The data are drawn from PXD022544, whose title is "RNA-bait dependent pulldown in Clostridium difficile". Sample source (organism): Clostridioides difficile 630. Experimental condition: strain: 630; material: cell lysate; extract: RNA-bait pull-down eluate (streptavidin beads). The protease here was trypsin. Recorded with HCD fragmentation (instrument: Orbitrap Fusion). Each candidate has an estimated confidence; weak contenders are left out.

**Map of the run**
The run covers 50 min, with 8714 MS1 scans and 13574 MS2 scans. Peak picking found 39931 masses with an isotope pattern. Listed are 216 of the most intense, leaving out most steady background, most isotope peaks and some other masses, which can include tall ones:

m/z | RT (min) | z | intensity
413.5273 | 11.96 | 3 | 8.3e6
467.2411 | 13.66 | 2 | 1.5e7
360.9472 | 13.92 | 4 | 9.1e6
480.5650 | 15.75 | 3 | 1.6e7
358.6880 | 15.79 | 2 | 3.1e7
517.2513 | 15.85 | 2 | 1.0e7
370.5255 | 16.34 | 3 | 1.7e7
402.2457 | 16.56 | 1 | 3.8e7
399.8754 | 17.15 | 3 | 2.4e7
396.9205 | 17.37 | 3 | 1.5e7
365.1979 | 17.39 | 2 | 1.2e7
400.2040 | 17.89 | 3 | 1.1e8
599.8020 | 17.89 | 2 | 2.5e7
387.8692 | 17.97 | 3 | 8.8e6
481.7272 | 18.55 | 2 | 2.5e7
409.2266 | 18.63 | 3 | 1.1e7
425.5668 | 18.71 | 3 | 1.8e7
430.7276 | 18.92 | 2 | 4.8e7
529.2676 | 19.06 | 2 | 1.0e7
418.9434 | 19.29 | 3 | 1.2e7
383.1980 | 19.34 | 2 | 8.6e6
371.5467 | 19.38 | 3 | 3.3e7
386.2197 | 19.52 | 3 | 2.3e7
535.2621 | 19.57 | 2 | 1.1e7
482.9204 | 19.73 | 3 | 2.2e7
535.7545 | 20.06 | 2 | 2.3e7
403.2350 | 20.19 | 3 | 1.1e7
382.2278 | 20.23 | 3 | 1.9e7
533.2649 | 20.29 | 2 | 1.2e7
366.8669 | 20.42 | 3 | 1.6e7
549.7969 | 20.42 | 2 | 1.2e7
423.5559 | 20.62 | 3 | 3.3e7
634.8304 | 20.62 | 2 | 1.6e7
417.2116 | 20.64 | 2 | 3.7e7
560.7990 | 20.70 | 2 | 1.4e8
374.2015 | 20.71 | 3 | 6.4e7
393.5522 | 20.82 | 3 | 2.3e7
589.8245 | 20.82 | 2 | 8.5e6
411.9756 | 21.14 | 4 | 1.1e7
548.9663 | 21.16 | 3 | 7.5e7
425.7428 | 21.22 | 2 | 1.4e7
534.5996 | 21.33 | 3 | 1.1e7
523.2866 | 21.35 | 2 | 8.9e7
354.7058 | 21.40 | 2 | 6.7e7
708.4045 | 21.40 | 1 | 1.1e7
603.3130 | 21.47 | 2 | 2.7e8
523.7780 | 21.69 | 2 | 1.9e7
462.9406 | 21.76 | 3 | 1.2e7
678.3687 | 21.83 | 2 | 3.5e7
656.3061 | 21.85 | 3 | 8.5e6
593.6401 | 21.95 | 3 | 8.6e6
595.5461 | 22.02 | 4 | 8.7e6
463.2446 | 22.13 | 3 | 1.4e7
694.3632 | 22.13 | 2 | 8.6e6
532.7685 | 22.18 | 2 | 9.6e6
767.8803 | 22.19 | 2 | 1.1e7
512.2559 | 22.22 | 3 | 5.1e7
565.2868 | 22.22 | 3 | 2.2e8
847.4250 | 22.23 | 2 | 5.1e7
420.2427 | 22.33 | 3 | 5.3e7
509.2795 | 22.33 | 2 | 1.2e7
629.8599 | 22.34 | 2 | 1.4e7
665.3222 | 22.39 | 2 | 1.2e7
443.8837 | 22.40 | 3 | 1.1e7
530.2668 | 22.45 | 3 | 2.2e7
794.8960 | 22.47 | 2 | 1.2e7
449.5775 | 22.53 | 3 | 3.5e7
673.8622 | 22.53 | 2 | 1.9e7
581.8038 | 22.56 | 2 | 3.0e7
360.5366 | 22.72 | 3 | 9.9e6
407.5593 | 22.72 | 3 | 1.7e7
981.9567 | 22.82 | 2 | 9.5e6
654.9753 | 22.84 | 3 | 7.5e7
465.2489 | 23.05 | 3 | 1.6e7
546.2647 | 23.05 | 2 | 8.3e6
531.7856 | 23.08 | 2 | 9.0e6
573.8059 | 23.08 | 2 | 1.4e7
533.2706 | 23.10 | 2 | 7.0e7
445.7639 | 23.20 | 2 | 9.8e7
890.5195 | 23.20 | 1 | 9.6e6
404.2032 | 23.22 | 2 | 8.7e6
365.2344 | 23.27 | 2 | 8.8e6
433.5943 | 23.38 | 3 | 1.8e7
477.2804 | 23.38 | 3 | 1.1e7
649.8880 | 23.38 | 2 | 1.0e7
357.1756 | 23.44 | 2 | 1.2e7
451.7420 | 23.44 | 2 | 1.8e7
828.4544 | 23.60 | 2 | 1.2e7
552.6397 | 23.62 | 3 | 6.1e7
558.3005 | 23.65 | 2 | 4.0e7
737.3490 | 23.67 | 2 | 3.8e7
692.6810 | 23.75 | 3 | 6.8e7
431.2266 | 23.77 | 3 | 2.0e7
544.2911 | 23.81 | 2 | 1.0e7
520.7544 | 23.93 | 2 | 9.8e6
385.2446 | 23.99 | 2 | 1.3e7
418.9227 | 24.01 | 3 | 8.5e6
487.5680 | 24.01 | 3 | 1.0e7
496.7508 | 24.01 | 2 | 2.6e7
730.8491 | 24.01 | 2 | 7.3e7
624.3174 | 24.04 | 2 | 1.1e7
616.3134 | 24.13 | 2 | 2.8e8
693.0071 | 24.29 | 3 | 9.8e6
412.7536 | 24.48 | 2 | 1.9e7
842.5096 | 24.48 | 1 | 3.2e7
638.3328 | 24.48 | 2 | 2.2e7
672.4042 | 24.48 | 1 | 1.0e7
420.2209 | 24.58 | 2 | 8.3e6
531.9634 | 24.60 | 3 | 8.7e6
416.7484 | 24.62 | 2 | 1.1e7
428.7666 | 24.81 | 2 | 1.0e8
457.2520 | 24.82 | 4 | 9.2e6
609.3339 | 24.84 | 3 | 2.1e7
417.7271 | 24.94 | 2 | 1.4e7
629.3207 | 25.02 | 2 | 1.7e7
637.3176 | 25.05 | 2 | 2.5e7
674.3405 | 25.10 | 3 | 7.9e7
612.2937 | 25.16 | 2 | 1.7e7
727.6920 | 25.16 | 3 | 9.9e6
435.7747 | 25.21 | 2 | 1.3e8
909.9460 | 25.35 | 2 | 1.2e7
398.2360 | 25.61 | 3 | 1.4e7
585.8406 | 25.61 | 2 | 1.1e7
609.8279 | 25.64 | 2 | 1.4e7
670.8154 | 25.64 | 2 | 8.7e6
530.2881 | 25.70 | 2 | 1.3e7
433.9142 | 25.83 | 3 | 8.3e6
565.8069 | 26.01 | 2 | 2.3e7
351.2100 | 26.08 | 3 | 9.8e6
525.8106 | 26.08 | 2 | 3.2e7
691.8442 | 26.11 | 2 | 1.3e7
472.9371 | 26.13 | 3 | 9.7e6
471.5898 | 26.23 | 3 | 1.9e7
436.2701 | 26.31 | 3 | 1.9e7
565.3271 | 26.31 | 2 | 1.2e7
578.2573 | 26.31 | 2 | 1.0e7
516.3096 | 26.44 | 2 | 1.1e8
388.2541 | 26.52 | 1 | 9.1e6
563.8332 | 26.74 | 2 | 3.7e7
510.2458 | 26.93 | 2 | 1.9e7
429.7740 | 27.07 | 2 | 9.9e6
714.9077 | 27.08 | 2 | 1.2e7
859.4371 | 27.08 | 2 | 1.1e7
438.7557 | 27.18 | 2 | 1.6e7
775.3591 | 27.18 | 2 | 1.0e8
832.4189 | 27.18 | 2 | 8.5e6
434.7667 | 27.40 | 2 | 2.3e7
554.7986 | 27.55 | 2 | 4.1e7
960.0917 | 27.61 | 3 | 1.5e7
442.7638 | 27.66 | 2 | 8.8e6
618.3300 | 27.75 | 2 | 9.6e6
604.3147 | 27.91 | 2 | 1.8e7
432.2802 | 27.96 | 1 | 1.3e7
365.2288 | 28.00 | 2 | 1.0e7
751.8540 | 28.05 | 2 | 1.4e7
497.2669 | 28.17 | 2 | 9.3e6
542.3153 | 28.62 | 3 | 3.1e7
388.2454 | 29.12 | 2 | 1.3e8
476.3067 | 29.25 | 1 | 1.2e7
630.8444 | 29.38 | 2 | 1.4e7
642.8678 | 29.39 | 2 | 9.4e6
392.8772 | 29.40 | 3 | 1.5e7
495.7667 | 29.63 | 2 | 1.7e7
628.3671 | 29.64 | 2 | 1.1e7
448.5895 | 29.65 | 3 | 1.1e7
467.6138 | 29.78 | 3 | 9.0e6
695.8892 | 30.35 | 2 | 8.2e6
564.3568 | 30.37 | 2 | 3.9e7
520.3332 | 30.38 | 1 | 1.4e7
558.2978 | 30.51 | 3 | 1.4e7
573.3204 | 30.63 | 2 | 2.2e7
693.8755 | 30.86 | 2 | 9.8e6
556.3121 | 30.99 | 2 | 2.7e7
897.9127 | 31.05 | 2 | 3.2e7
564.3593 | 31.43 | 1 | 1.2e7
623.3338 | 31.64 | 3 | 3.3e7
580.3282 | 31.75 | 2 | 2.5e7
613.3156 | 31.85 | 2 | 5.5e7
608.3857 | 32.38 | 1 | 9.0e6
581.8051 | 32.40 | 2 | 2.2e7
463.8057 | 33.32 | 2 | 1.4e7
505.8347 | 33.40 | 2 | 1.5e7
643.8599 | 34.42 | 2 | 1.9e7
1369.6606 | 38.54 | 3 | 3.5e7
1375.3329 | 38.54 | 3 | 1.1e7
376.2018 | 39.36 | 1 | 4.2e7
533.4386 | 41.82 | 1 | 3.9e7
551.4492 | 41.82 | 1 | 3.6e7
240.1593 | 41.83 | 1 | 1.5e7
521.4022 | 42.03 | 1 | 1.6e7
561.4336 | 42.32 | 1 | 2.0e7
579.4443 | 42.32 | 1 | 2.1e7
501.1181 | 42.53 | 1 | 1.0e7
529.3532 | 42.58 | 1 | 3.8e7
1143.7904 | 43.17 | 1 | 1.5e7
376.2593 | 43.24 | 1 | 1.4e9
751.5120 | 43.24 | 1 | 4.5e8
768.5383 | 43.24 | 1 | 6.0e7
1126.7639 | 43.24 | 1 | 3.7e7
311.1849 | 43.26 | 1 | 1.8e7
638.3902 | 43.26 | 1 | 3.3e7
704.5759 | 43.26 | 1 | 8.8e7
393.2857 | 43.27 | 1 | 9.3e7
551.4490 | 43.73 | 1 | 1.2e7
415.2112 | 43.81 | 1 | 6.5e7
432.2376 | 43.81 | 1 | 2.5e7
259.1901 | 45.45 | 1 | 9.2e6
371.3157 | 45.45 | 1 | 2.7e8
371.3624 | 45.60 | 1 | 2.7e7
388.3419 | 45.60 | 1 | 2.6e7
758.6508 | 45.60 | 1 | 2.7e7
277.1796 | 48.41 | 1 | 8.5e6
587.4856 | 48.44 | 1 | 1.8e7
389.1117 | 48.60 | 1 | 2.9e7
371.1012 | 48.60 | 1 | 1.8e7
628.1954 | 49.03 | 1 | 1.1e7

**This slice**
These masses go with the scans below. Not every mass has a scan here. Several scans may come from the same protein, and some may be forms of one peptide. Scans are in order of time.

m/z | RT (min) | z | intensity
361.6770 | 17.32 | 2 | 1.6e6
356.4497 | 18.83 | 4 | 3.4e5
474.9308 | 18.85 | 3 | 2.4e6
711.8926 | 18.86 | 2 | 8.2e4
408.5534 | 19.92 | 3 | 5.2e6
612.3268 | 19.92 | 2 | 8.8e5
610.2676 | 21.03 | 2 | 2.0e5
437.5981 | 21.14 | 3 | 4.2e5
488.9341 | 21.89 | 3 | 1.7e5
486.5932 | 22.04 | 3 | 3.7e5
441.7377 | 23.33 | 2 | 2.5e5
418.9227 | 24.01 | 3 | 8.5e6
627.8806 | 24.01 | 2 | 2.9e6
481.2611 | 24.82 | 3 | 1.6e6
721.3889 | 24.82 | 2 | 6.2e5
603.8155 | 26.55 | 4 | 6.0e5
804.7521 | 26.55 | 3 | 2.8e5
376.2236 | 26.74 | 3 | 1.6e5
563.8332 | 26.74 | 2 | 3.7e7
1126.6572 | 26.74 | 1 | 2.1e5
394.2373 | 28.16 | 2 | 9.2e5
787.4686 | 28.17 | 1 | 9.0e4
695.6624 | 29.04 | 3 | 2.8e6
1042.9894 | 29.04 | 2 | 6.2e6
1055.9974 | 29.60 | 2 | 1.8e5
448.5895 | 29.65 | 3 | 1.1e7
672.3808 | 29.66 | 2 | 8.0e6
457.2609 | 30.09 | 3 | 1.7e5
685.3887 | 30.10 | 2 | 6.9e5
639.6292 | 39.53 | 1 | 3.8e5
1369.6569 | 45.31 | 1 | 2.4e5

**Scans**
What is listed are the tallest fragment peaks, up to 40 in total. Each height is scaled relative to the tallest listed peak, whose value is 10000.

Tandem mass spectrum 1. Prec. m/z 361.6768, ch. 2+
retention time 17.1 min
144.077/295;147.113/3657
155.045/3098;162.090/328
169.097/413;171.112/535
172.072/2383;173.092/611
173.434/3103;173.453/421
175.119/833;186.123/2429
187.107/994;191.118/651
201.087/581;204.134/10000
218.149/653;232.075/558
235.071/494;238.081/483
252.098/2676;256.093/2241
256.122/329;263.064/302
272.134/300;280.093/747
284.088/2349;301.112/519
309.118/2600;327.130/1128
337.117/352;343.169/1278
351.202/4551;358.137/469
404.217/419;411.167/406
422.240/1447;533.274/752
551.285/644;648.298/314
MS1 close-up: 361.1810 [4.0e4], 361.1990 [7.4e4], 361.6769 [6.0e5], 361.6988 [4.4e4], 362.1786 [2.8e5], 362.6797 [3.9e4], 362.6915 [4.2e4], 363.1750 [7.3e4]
Candidate peptides:
1. GNEAFGK [secure]
Protein: Ferredoxin/flavodoxin oxidoreductase,alpha subunit (CD630_01160, Q18CK8)
Assigned peaks:
| m/z | ion |
|---|---|
| 144.077 | a2 |
| 147.113 | y1 |
| 155.045 | b2-NH3 |
| 172.072 | b2 |
| 173.092 | int(EA-CO) |
| 186.123 | y2-H2O |
| 187.107 | y2-NH3 |
| 201.087 | int(EA) |
| 204.134 | y2 |
| 284.088 | b3-NH3 |
| 301.112 | b3 |
| 351.202 | y3 |
| 422.240 | y4 |
| 533.274 | y5-H2O |
| 551.285 | y5 |
| 648.298 | y6-NH3 |

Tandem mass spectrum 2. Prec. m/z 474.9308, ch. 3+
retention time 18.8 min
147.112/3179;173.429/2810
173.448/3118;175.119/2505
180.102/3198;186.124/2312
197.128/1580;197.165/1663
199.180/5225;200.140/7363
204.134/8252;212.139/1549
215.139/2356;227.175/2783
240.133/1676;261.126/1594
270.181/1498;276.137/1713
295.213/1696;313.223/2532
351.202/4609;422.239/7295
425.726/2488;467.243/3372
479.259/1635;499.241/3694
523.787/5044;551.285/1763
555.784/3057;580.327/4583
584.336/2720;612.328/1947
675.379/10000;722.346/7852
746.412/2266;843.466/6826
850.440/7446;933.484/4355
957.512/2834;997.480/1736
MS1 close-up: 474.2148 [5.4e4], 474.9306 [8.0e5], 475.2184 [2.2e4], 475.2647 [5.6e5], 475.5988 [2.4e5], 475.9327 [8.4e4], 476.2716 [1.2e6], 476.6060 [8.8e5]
Compared with scan 1, this peptide measures about 700.43 Da heavier. Recurring here: that scan's y1, y2, y3, y4 and y5.
Candidate peptides:
1. AKILM[Oxidation]KGNEAFGK [secure]
Protein: Ferredoxin/flavodoxin oxidoreductase,alpha subunit (CD630_01160, Q18CK8)
Assigned peaks:
| m/z | ion |
|---|---|
| 147.112 | y1 |
| 186.124 | y2-H2O |
| 199.180 | int(IL-CO) |
| 200.140 | b2 |
| 204.134 | y2 |
| 227.175 | int(IL) |
| 261.126 | int(LM[Oxidation]) |
| 276.137 | int(M[Oxidation]K) |
| 295.213 | b3-H2O |
| 313.223 | b3 |
| 351.202 | y3 |
| 422.239 | y4 |
| 425.726 | y8++ |
| 467.243 | y9-CH4SO++ |
| 499.241 | y9++ |
| 523.787 | y10-CH4SO++ |
| 551.285 | y5 |
| 555.784 | y10++ |
| 580.327 | y11-CH4SO++ |
| 612.328 | y11++ |
| 722.346 | y7 |
| 850.440 | y8 |
| 933.484 | y9-CH4SO |
| 997.480 | y9 |

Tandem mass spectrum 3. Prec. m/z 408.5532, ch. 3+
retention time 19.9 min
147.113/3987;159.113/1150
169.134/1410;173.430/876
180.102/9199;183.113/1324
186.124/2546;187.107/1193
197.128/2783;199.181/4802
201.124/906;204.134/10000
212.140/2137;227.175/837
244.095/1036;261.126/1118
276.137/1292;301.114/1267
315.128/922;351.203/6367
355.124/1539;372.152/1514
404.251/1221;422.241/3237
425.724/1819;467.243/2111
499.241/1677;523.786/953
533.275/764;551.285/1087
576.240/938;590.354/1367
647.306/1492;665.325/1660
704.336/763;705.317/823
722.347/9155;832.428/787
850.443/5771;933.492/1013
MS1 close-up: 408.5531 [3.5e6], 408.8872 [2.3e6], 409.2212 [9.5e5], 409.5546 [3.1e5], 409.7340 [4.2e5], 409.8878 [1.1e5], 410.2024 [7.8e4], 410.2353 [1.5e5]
Relative to scan 2, this peptide measures about 199.13 Da lighter. Shared peaks include scan 2's y2, y3, y4, y5, y7, y8, y8++ and y9++.
Candidate peptides:
1. ILM[Oxidation]KGNEAFGK [secure]
Protein: Ferredoxin/flavodoxin oxidoreductase,alpha subunit (CD630_01160, Q18CK8)
Assigned peaks:
| m/z | ion |
|---|---|
| 147.113 | y1 |
| 186.124 | y2-H2O |
| 187.107 | y2-NH3 |
| 199.181 | a2 |
| 204.134 | y2 |
| 227.175 | b2 |
| 261.126 | int(LM[Oxidation]) |
| 276.137 | int(M[Oxidation]K) |
| 301.114 | int(GNE) |
| 315.128 | int(NEA) |
| 351.203 | y3 |
| 372.152 | int(GNEA) |
| 422.241 | y4 |
| 425.724 | y8++ |
| 467.243 | y9-CH4SO++ |
| 499.241 | y9++ |
| 533.275 | y5-H2O |
| 551.285 | y5 |
| 665.325 | y6 |
| 704.336 | y7-H2O |
| 705.317 | y7-NH3 |
| 722.347 | y7 |
| 832.428 | y8-H2O |
| 850.443 | y8 |

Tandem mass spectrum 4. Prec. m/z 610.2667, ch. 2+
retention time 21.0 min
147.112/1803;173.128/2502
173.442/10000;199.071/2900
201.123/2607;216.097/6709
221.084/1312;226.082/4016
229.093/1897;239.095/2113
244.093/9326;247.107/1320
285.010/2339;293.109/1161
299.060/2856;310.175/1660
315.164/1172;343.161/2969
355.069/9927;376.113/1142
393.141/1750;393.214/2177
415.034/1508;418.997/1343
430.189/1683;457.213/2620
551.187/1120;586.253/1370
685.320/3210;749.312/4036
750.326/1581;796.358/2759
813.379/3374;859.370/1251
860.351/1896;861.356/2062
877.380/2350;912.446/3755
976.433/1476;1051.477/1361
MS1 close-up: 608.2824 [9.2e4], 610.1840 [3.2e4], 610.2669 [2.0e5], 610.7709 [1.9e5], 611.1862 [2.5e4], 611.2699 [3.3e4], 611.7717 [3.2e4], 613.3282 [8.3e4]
Candidate peptides:
1. NEVQYEM[Oxidation]YK [secure]
Protein: Ferredoxin/flavodoxin oxidoreductase,alpha subunit (CD630_01160, Q18CK8)
Assigned peaks:
| m/z | ion |
|---|---|
| 147.112 | y1 |
| 216.097 | a2 |
| 226.082 | b2-H2O |
| 244.093 | b2 |
| 310.175 | y2 |
| 315.164 | a3 |
| 343.161 | b3 |
| 393.214 | y3-CH4SO |
| 430.189 | y6-H2O++ |
| 457.213 | y3 |
| 586.253 | y4 |
| 685.320 | y5-CH4SO |
| 749.312 | y5 |
| 813.379 | y6-CH4SO |
| 859.370 | y6-H2O |
| 860.351 | y6-NH3 |
| 861.356 | y6-NH3 M+1 |
| 877.380 | y6 |
| 912.446 | y7-CH4SO |
| 976.433 | y7 |

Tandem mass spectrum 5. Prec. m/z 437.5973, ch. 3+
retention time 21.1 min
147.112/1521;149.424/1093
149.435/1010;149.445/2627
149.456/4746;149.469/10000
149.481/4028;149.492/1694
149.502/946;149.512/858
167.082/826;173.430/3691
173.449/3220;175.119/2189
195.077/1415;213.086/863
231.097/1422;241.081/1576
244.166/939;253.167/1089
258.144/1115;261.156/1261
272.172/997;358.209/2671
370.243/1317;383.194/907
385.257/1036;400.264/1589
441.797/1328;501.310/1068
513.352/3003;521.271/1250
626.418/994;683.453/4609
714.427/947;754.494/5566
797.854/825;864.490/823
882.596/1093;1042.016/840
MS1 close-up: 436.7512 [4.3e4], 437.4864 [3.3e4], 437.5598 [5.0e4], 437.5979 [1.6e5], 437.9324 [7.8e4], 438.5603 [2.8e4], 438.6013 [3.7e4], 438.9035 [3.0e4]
Candidate peptides:
1. EEGIKAGLIRPK [secure]
Protein: Ferredoxin/flavodoxin oxidoreductase,alpha subunit (CD630_01160, Q18CK8)
Assigned peaks:
| m/z | ion |
|---|---|
| 147.112 | y1 |
| 231.097 | a2 |
| 241.081 | b2-H2O |
| 244.166 | y2 |
| 370.243 | int(GIKA) |
| 400.264 | y3 |
| 441.797 | y8++ |
| 513.352 | y4 |
| 683.453 | y6 |
| 754.494 | y7 |
| 882.596 | y8 |

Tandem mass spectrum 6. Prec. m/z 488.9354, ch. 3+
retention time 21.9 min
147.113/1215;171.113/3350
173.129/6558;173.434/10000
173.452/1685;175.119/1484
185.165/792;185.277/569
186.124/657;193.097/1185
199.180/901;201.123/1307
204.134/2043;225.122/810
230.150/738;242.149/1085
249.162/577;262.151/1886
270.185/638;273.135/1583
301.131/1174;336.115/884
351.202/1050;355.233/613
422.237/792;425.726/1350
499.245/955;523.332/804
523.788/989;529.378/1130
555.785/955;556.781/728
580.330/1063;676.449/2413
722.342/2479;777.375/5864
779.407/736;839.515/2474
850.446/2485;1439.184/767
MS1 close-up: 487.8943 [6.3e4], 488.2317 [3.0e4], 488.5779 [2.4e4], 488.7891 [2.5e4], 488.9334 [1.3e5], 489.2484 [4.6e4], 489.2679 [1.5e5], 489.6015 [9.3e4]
Compared with scan 2, this peptide measures about 42.01 Da heavier. Recurring here: that scan's y2, y3, y4, y7, y8, y8++, y9++ and y10++. Shifted by that mass: that scan's b2 to 242.149, b3 to 355.233.
Candidate peptides:
1. [Acetyl]-AKILM[Oxidation]KGNEAFGK [probable]
Protein: Ferredoxin/flavodoxin oxidoreductase,alpha subunit (CD630_01160, Q18CK8)
Assigned peaks:
| m/z | ion |
|---|---|
| 147.113 | y1 |
| 186.124 | y2-H2O |
| 204.134 | y2 |
| 225.122 | b2-NH3 |
| 242.149 | b2 |
| 351.202 | y3 |
| 355.233 | b3 |
| 422.237 | y4 |
| 425.726 | y8++ |
| 499.245 | y9++ |
| 523.788 | y10-CH4SO++ |
| 555.785 | y10++ |
| 722.342 | y7 |
| 850.446 | y8 |

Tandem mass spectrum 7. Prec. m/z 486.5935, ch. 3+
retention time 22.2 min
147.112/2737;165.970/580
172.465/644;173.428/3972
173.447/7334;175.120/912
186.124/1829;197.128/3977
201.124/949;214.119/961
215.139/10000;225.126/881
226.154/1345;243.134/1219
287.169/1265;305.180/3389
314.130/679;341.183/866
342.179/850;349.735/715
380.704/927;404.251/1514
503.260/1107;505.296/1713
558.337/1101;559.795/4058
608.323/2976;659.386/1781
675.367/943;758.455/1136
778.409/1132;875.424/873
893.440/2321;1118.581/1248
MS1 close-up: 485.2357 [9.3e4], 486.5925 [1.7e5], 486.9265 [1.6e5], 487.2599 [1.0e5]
Candidate peptides:
1. ELPPKDW[Oxidation]ATVGTK [favoured]
Protein: Ferredoxin/flavodoxin oxidoreductase,alpha subunit (CD630_01160, Q18CK8), if the peptide is right
Assigned peaks:
| m/z | ion |
|---|---|
| 147.112 | y1 |
| 201.124 | int(TV) |
| 215.139 | a2 |
| 225.126 | b2-H2O |
| 226.154 | int(PK) |
| 243.134 | b2 |
| 287.169 | y3-H2O |
| 305.180 | y3 |
| 341.183 | int(PKD) |
| 380.704 | y7-H2O++ |
| 404.251 | y4 |
| 505.296 | y5 |
| 559.795 | y10++ |
| 608.323 | y11++ |
| 778.409 | y7 |
| 875.424 | y8-H2O |
| 893.440 | y8 |
| 1118.581 | y10 |

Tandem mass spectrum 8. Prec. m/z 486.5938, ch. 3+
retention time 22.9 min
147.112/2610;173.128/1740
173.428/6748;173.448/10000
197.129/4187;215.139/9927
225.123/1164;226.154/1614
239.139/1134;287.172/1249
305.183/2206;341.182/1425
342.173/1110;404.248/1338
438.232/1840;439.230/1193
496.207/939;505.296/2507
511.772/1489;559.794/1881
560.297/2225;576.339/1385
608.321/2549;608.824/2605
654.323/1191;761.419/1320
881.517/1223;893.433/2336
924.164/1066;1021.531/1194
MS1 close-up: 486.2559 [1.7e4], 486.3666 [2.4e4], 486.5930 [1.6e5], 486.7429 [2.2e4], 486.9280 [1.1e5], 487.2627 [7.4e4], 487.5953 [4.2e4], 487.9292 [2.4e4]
Candidate peptides:
1. ELPPKDW[Oxidation]ATVGTK [favoured]
Protein: Ferredoxin/flavodoxin oxidoreductase,alpha subunit (CD630_01160, Q18CK8), if the peptide is right
Assigned peaks:
| m/z | ion |
|---|---|
| 147.112 | y1 |
| 215.139 | a2 |
| 225.123 | b2-H2O |
| 226.154 | int(PK) |
| 287.172 | y3-H2O |
| 305.183 | y3 |
| 341.182 | int(PKD) |
| 404.248 | y4 |
| 438.232 | int(PPKD) |
| 505.296 | y5 |
| 559.794 | y10++ |
| 560.297 | y10++ M+1 |
| 576.339 | y6 |
| 608.321 | y11++ |
| 608.824 | y11++ M+1 |
| 893.433 | y8 |
| 1021.531 | y9 |

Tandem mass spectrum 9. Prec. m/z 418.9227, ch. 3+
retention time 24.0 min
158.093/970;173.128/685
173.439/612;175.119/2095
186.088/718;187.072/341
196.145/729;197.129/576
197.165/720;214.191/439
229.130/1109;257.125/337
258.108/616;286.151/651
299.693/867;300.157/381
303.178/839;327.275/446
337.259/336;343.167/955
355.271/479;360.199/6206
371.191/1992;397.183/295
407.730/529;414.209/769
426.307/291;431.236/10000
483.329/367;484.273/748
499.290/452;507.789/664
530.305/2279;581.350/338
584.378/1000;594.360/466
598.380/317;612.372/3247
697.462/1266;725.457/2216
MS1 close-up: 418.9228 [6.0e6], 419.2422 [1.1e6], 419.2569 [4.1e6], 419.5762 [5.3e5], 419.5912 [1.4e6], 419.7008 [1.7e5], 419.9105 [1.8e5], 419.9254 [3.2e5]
Candidate peptides:
1. KIIAGELVAGGAR [secure]
Protein: Ferredoxin/flavodoxin oxidoreductase,alpha subunit (CD630_01160, Q18CK8)
Assigned peaks:
| m/z | ion |
|---|---|
| 158.093 | y1-NH3 |
| 175.119 | y1 |
| 186.088 | int(AGG) |
| 187.072 | int(GE) |
| 214.191 | a2 |
| 229.130 | y2-NH3 |
| 257.125 | int(AGGA) |
| 258.108 | int(AGE) |
| 286.151 | y3-NH3 |
| 300.157 | int(GEL) |
| 303.178 | y3 |
| 327.275 | a3 |
| 337.259 | b3-H2O |
| 355.271 | b3 |
| 360.199 | y4 |
| 371.191 | int(IAGE) |
| 414.209 | y5-NH3 |
| 426.307 | b4 |
| 431.236 | y5 |
| 483.329 | b5 |
| 530.305 | y6 |
| 584.378 | a6 |
| 594.360 | b6-H2O |
| 612.372 | b6 |
| 697.462 | a7 |
| 725.457 | b7 |

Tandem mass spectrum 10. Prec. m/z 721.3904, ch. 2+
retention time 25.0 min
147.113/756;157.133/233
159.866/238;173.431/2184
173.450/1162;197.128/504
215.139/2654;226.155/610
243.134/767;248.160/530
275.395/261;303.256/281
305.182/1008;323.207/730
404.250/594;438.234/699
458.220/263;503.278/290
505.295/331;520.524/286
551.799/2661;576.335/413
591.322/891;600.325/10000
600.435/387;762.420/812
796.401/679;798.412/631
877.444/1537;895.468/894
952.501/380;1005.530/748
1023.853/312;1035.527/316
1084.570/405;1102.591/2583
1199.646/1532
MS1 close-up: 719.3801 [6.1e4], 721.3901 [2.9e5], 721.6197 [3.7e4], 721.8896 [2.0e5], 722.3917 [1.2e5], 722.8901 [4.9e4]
Candidate peptides:
1. ELPPKDWATVGTK [secure]
Protein: Ferredoxin/flavodoxin oxidoreductase,alpha subunit (CD630_01160, Q18CK8)
Assigned peaks:
| m/z | ion |
|---|---|
| 147.113 | y1 |
| 215.139 | a2 |
| 226.155 | int(PK) |
| 243.134 | b2 |
| 248.160 | y2 |
| 305.182 | y3 |
| 323.207 | int(PPK) |
| 404.250 | y4 |
| 438.234 | int(PPKD) |
| 505.295 | y5 |
| 551.799 | y10++ |
| 576.335 | y6 |
| 591.322 | y11-H2O++ |
| 600.325 | y11++ |
| 762.420 | y7 |
| 877.444 | y8 |
| 1005.530 | y9 |
| 1084.570 | y10-H2O |
| 1102.591 | y10 |
| 1199.646 | y11 |

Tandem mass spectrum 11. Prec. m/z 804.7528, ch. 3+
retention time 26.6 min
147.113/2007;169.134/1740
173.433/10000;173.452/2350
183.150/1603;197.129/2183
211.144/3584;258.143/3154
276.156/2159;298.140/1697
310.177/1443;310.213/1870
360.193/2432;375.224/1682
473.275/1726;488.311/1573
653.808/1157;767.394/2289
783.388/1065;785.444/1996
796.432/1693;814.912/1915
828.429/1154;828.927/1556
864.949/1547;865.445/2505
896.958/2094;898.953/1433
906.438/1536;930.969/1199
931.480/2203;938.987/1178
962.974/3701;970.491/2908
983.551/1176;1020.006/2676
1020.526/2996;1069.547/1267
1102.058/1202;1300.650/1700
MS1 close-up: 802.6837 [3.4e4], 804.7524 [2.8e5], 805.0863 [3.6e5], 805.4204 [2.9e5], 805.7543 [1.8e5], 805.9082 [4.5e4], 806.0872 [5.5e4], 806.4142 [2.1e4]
Candidate peptides:
1. LPVYFHGRPGGM[Oxidation]TPTPAEIVEK [secure]
Protein: Ferredoxin/flavodoxin oxidoreductase,alpha subunit (CD630_01160, Q18CK8)
Assigned peaks:
| m/z | ion |
|---|---|
| 147.113 | y1 |
| 183.150 | a2 |
| 211.144 | b2 |
| 258.143 | y2-H2O |
| 276.156 | y2 |
| 298.140 | int(PAE) |
| 310.213 | b3 |
| 360.193 | int(PVY) |
| 375.224 | y3 |
| 473.275 | b4 |
| 488.311 | y4 |
| 785.444 | y7 |
| 796.432 | y16-CH4SO++ |
| 828.429 | y16++ |
| 828.927 | y16++ M+1 |
| 896.958 | y17++ |
| 962.974 | b18++ |
| 970.491 | y18++ |
| 983.551 | y9 |

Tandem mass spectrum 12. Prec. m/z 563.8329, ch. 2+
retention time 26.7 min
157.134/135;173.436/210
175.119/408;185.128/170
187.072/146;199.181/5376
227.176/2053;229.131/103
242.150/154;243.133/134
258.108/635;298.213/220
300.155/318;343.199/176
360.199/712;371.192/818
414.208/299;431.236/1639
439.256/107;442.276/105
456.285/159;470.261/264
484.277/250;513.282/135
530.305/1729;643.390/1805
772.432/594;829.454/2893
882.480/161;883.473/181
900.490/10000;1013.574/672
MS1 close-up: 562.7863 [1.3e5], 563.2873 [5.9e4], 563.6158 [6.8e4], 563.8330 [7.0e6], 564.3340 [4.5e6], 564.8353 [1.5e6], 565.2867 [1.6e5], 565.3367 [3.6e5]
Compared with scan 9, the neutral mass is about 128.10 Da lighter. Recurring here: that scan's y1, y4, y5 and y6. Shifted by that mass: scan 9's b3 to 227.176 (b2 here), b4 to 298.213 (b3 here), b6 to 484.277 (b5 here).
Candidate peptides:
1. IIAGELVAGGAR [secure]
Protein: Ferredoxin/flavodoxin oxidoreductase,alpha subunit (CD630_01160, Q18CK8)
Assigned peaks:
| m/z | ion |
|---|---|
| 157.134 | int(IA-CO) |
| 175.119 | y1 |
| 185.128 | int(IA) |
| 187.072 | int(GE) |
| 199.181 | a2 |
| 227.176 | b2 |
| 229.131 | y2-NH3 |
| 242.150 | int(IAG) |
| 243.133 | int(EL) |
| 258.108 | int(AGE) |
| 298.213 | b3 |
| 300.155 | int(GEL) |
| 360.199 | y4 |
| 371.192 | int(IAGE) |
| 414.208 | y5-NH3 |
| 431.236 | y5 |
| 456.285 | a5 |
| 484.277 | b5 |
| 513.282 | y6-NH3 |
| 530.305 | y6 |
| 643.390 | y7 |
| 772.432 | y8 |
| 829.454 | y9 |
| 882.480 | y10-H2O |
| 900.490 | y10 |
| 1013.574 | y11 |

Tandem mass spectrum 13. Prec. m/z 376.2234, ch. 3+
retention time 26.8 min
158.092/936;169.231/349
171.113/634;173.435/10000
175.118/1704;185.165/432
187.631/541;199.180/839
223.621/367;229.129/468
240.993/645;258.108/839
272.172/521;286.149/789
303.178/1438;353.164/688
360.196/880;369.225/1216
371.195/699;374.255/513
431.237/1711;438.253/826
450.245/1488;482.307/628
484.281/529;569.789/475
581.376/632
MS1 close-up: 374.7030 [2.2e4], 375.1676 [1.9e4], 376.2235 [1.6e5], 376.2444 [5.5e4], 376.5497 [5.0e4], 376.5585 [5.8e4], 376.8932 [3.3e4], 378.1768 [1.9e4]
The same neutral mass as scan 12, at another charge and at about the same time. The peaks in common include that scan's b5, y1, y4 and y5.
Candidate peptides:
1. IIAGELVAGGAR [probable]
Protein: Ferredoxin/flavodoxin oxidoreductase,alpha subunit (CD630_01160, Q18CK8)
Assigned peaks:
| m/z | ion |
|---|---|
| 158.092 | y1-NH3 |
| 175.118 | y1 |
| 199.180 | a2 |
| 229.129 | y2-NH3 |
| 258.108 | int(AGE) |
| 286.149 | y3-NH3 |
| 303.178 | y3 |
| 360.196 | y4 |
| 371.195 | int(IAGE) |
| 431.237 | y5 |
| 484.281 | b5 |

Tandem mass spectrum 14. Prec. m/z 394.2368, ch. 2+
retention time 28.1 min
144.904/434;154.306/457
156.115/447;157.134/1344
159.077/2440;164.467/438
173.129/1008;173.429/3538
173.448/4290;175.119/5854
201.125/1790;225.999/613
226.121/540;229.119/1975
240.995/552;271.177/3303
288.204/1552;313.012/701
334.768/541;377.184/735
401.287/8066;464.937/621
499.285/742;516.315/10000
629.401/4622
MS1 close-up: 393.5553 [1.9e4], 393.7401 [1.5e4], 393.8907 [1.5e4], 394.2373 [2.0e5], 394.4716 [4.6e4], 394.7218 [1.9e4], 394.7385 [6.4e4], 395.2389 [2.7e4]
Candidate peptides:
1. SAIDILR [secure]
Protein: Ferredoxin/flavodoxin oxidoreductase,alpha subunit (CD630_01160, Q18CK8)
Assigned peaks:
| m/z | ion |
|---|---|
| 159.077 | b2 |
| 175.119 | y1 |
| 201.125 | int(ID-CO) |
| 229.119 | int(ID) |
| 271.177 | y2-NH3 |
| 288.204 | y2 |
| 401.287 | y3 |
| 499.285 | y4-NH3 |
| 516.315 | y4 |
| 629.401 | y5 |

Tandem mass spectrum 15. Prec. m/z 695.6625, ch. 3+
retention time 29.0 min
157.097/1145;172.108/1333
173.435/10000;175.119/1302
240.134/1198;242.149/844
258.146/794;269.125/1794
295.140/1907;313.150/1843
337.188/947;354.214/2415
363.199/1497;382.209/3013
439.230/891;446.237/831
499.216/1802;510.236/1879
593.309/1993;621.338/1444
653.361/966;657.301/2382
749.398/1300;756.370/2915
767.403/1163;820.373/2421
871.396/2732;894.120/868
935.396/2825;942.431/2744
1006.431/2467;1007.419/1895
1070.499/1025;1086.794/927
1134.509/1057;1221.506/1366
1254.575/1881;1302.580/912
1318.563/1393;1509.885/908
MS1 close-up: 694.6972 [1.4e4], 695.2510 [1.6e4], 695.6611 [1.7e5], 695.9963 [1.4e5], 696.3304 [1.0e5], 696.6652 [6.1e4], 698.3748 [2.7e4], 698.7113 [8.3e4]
Candidate peptides:
1. GGPGLGSIQPSQADYFM[Oxidation]STR [secure]
Protein: Ferredoxin/flavodoxin oxidoreductase,alpha subunit (CD630_01160, Q18CK8)
Assigned peaks:
| m/z | ion |
|---|---|
| 175.119 | y1 |
| 240.134 | int(LGS-H2O) |
| 258.146 | int(LGS) |
| 269.125 | b4 |
| 295.140 | int(QPS-H2O) |
| 313.150 | int(QPS) |
| 354.214 | a5 |
| 363.199 | y3 |
| 382.209 | b5 |
| 439.230 | b6 |
| 446.237 | y4-CH4SO |
| 499.216 | int(PSQAD) |
| 510.236 | y4 |
| 593.309 | y5-CH4SO |
| 621.338 | b8-H2O |
| 657.301 | y5 |
| 749.398 | b9-H2O |
| 756.370 | y6-CH4SO |
| 767.403 | b9 |
| 820.373 | y6 |
| 871.396 | y7-CH4SO |
| 935.396 | y7 |
| 942.431 | y8-CH4SO |
| 1006.431 | y8 |
| 1070.499 | y9-CH4SO |
| 1221.506 | y10 |
| 1254.575 | y11-CH4SO |
| 1318.563 | y11 |

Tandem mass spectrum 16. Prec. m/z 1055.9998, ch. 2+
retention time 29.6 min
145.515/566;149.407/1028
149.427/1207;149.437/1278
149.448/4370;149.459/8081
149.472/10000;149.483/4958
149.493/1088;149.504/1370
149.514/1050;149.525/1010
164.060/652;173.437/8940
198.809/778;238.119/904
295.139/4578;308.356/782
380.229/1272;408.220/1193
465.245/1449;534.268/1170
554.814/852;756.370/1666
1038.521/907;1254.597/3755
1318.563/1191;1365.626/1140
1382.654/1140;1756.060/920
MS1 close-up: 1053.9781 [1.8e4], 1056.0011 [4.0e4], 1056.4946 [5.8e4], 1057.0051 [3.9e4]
Candidate peptides:
1. [Delta:H(2)C(2)]-GGPGLGSIQPSQADYFM[Oxidation]STR [outside chance]
Protein: Ferredoxin/flavodoxin oxidoreductase,alpha subunit (CD630_01160, Q18CK8), if the peptide is right
Assigned peaks:
| m/z | ion |
|---|---|
| 238.119 | b3 |
| 295.139 | b4 |
| 380.229 | a5 |
| 408.220 | b5 |
| 465.245 | b6 |
| 534.268 | b7-H2O |
| 756.370 | y6-CH4SO |
| 1318.563 | y11 |

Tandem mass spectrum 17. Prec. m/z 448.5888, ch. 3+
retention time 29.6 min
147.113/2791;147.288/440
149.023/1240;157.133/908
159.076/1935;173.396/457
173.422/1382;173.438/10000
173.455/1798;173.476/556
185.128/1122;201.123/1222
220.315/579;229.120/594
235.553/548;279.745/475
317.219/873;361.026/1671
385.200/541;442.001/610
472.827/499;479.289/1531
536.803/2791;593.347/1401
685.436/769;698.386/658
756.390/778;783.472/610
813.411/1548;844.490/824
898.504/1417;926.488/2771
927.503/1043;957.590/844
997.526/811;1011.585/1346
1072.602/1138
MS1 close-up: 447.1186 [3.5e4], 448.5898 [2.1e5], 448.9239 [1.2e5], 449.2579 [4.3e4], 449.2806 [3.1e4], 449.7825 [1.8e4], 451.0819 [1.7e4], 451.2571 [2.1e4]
Compared with scan 14, the neutral mass is about 556.29 Da heavier. The peaks in common include that scan's b2. Moved by the same mass: that scan's y2 to 844.490 (y7 here), y3 to 957.590 (y8 here), y4 to 1072.602 (y9 here).
Candidate peptides:
1. SAIDILREEGIK [secure]
Protein: Ferredoxin/flavodoxin oxidoreductase,alpha subunit (CD630_01160, Q18CK8)
Assigned peaks:
| m/z | ion |
|---|---|
| 147.113 | y1 |
| 159.076 | b2 |
| 317.219 | y3 |
| 479.289 | y8++ |
| 536.803 | y9++ |
| 593.347 | y10++ |
| 844.490 | y7 |
| 898.504 | b8 |
| 957.590 | y8 |
| 1072.602 | y9 |

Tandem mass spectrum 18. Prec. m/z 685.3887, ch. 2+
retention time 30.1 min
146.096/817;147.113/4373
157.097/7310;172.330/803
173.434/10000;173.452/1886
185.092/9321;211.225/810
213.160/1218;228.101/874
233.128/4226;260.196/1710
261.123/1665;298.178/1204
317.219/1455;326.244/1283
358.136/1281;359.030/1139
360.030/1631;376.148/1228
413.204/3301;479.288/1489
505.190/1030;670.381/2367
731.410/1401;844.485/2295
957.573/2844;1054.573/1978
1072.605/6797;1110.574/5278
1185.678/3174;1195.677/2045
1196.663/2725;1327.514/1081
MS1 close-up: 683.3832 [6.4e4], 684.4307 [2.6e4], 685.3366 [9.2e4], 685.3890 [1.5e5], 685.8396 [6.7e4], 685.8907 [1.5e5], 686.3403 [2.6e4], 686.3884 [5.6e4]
Against scan 17, this peptide measures about 26.02 Da heavier. Recurring here: that scan's y1, y3, y7, y8, y8++ and y9. Shifted by that mass: scan 17's b2 to 185.092.
Candidate peptides:
1. [Delta:H(2)C(2)]-SAIDILREEGIK [probable]
Protein: Ferredoxin/flavodoxin oxidoreductase,alpha subunit (CD630_01160, Q18CK8)
Assigned peaks:
| m/z | ion |
|---|---|
| 147.113 | y1 |
| 157.097 | a2 |
| 185.092 | b2 |
| 260.196 | y2 |
| 298.178 | b3 |
| 317.219 | y3 |
| 413.204 | b4 |
| 479.288 | y8++ |
| 731.410 | y6 |
| 844.485 | y7 |
| 957.573 | y8 |
| 1054.573 | y9-H2O |
| 1072.605 | y9 |
| 1110.574 | b10 |
| 1185.678 | y10 |

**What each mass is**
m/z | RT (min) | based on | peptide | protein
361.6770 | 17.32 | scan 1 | GNEAFGK | Ferredoxin/flavodoxin oxidoreductase,alpha subunit (Q18CK8)
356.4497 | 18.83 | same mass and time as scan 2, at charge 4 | AKILM[Oxidation]KGNEAFGK | Ferredoxin/flavodoxin oxidoreductase,alpha subunit (Q18CK8)
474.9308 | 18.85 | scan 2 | AKILM[Oxidation]KGNEAFGK | Ferredoxin/flavodoxin oxidoreductase,alpha subunit (Q18CK8)
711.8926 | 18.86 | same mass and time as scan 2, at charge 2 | AKILM[Oxidation]KGNEAFGK | Ferredoxin/flavodoxin oxidoreductase,alpha subunit (Q18CK8)
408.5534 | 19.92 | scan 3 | ILM[Oxidation]KGNEAFGK | Ferredoxin/flavodoxin oxidoreductase,alpha subunit (Q18CK8)
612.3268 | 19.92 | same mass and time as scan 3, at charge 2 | ILM[Oxidation]KGNEAFGK | Ferredoxin/flavodoxin oxidoreductase,alpha subunit (Q18CK8)
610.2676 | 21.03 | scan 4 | NEVQYEM[Oxidation]YK | Ferredoxin/flavodoxin oxidoreductase,alpha subunit (Q18CK8)
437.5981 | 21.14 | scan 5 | EEGIKAGLIRPK | Ferredoxin/flavodoxin oxidoreductase,alpha subunit (Q18CK8)
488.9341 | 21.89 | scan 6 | [Acetyl]-AKILM[Oxidation]KGNEAFGK | Ferredoxin/flavodoxin oxidoreductase,alpha subunit (Q18CK8)
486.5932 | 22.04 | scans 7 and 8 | ELPPKDW[Oxidation]ATVGTK (uncertain) | Ferredoxin/flavodoxin oxidoreductase,alpha subunit (Q18CK8), if the peptide is right
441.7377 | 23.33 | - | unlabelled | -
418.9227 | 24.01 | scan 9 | KIIAGELVAGGAR | Ferredoxin/flavodoxin oxidoreductase,alpha subunit (Q18CK8)
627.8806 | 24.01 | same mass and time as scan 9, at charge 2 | KIIAGELVAGGAR | Ferredoxin/flavodoxin oxidoreductase,alpha subunit (Q18CK8)
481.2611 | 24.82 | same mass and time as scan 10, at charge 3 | ELPPKDWATVGTK | Ferredoxin/flavodoxin oxidoreductase,alpha subunit (Q18CK8)
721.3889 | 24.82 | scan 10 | ELPPKDWATVGTK | Ferredoxin/flavodoxin oxidoreductase,alpha subunit (Q18CK8)
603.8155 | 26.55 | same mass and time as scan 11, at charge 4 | LPVYFHGRPGGM[Oxidation]TPTPAEIVEK | Ferredoxin/flavodoxin oxidoreductase,alpha subunit (Q18CK8)
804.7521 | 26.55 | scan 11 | LPVYFHGRPGGM[Oxidation]TPTPAEIVEK | Ferredoxin/flavodoxin oxidoreductase,alpha subunit (Q18CK8)
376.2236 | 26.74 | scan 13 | IIAGELVAGGAR | Ferredoxin/flavodoxin oxidoreductase,alpha subunit (Q18CK8)
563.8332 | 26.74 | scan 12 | IIAGELVAGGAR | Ferredoxin/flavodoxin oxidoreductase,alpha subunit (Q18CK8)
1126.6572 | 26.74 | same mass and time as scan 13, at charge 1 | IIAGELVAGGAR | Ferredoxin/flavodoxin oxidoreductase,alpha subunit (Q18CK8)
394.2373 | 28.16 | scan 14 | SAIDILR | Ferredoxin/flavodoxin oxidoreductase,alpha subunit (Q18CK8)
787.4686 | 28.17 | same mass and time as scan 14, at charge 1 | SAIDILR | Ferredoxin/flavodoxin oxidoreductase,alpha subunit (Q18CK8)
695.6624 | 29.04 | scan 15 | GGPGLGSIQPSQADYFM[Oxidation]STR | Ferredoxin/flavodoxin oxidoreductase,alpha subunit (Q18CK8)
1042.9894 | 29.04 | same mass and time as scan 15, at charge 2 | GGPGLGSIQPSQADYFM[Oxidation]STR | Ferredoxin/flavodoxin oxidoreductase,alpha subunit (Q18CK8)
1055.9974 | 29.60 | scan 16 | [Delta:H(2)C(2)]-GGPGLGSIQPSQADYFM[Oxidation]STR (only a guess) | Ferredoxin/flavodoxin oxidoreductase,alpha subunit (Q18CK8), if the peptide is right
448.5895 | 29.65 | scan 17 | SAIDILREEGIK | Ferredoxin/flavodoxin oxidoreductase,alpha subunit (Q18CK8)
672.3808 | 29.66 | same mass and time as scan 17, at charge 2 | SAIDILREEGIK | Ferredoxin/flavodoxin oxidoreductase,alpha subunit (Q18CK8)
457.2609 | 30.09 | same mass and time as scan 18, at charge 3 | [Delta:H(2)C(2)]-SAIDILREEGIK | Ferredoxin/flavodoxin oxidoreductase,alpha subunit (Q18CK8)
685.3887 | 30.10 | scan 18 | [Delta:H(2)C(2)]-SAIDILREEGIK | Ferredoxin/flavodoxin oxidoreductase,alpha subunit (Q18CK8)
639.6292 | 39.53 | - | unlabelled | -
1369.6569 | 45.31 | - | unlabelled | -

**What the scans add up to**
- Scans 1, 2, 3, 4, 5, 6, 9, 10, 11, 12, 13, 14, 15, 17 and 18: 12 peptides of Ferredoxin/flavodoxin oxidoreductase,alpha subunit (CD630_01160, Q18CK8). These scans cover residues 2-14, 107-126, 189-201, 236-244, 264-282, 323-344 and 347-359 of its 359 residues. Scans 7, 8 and 16 may belong here too.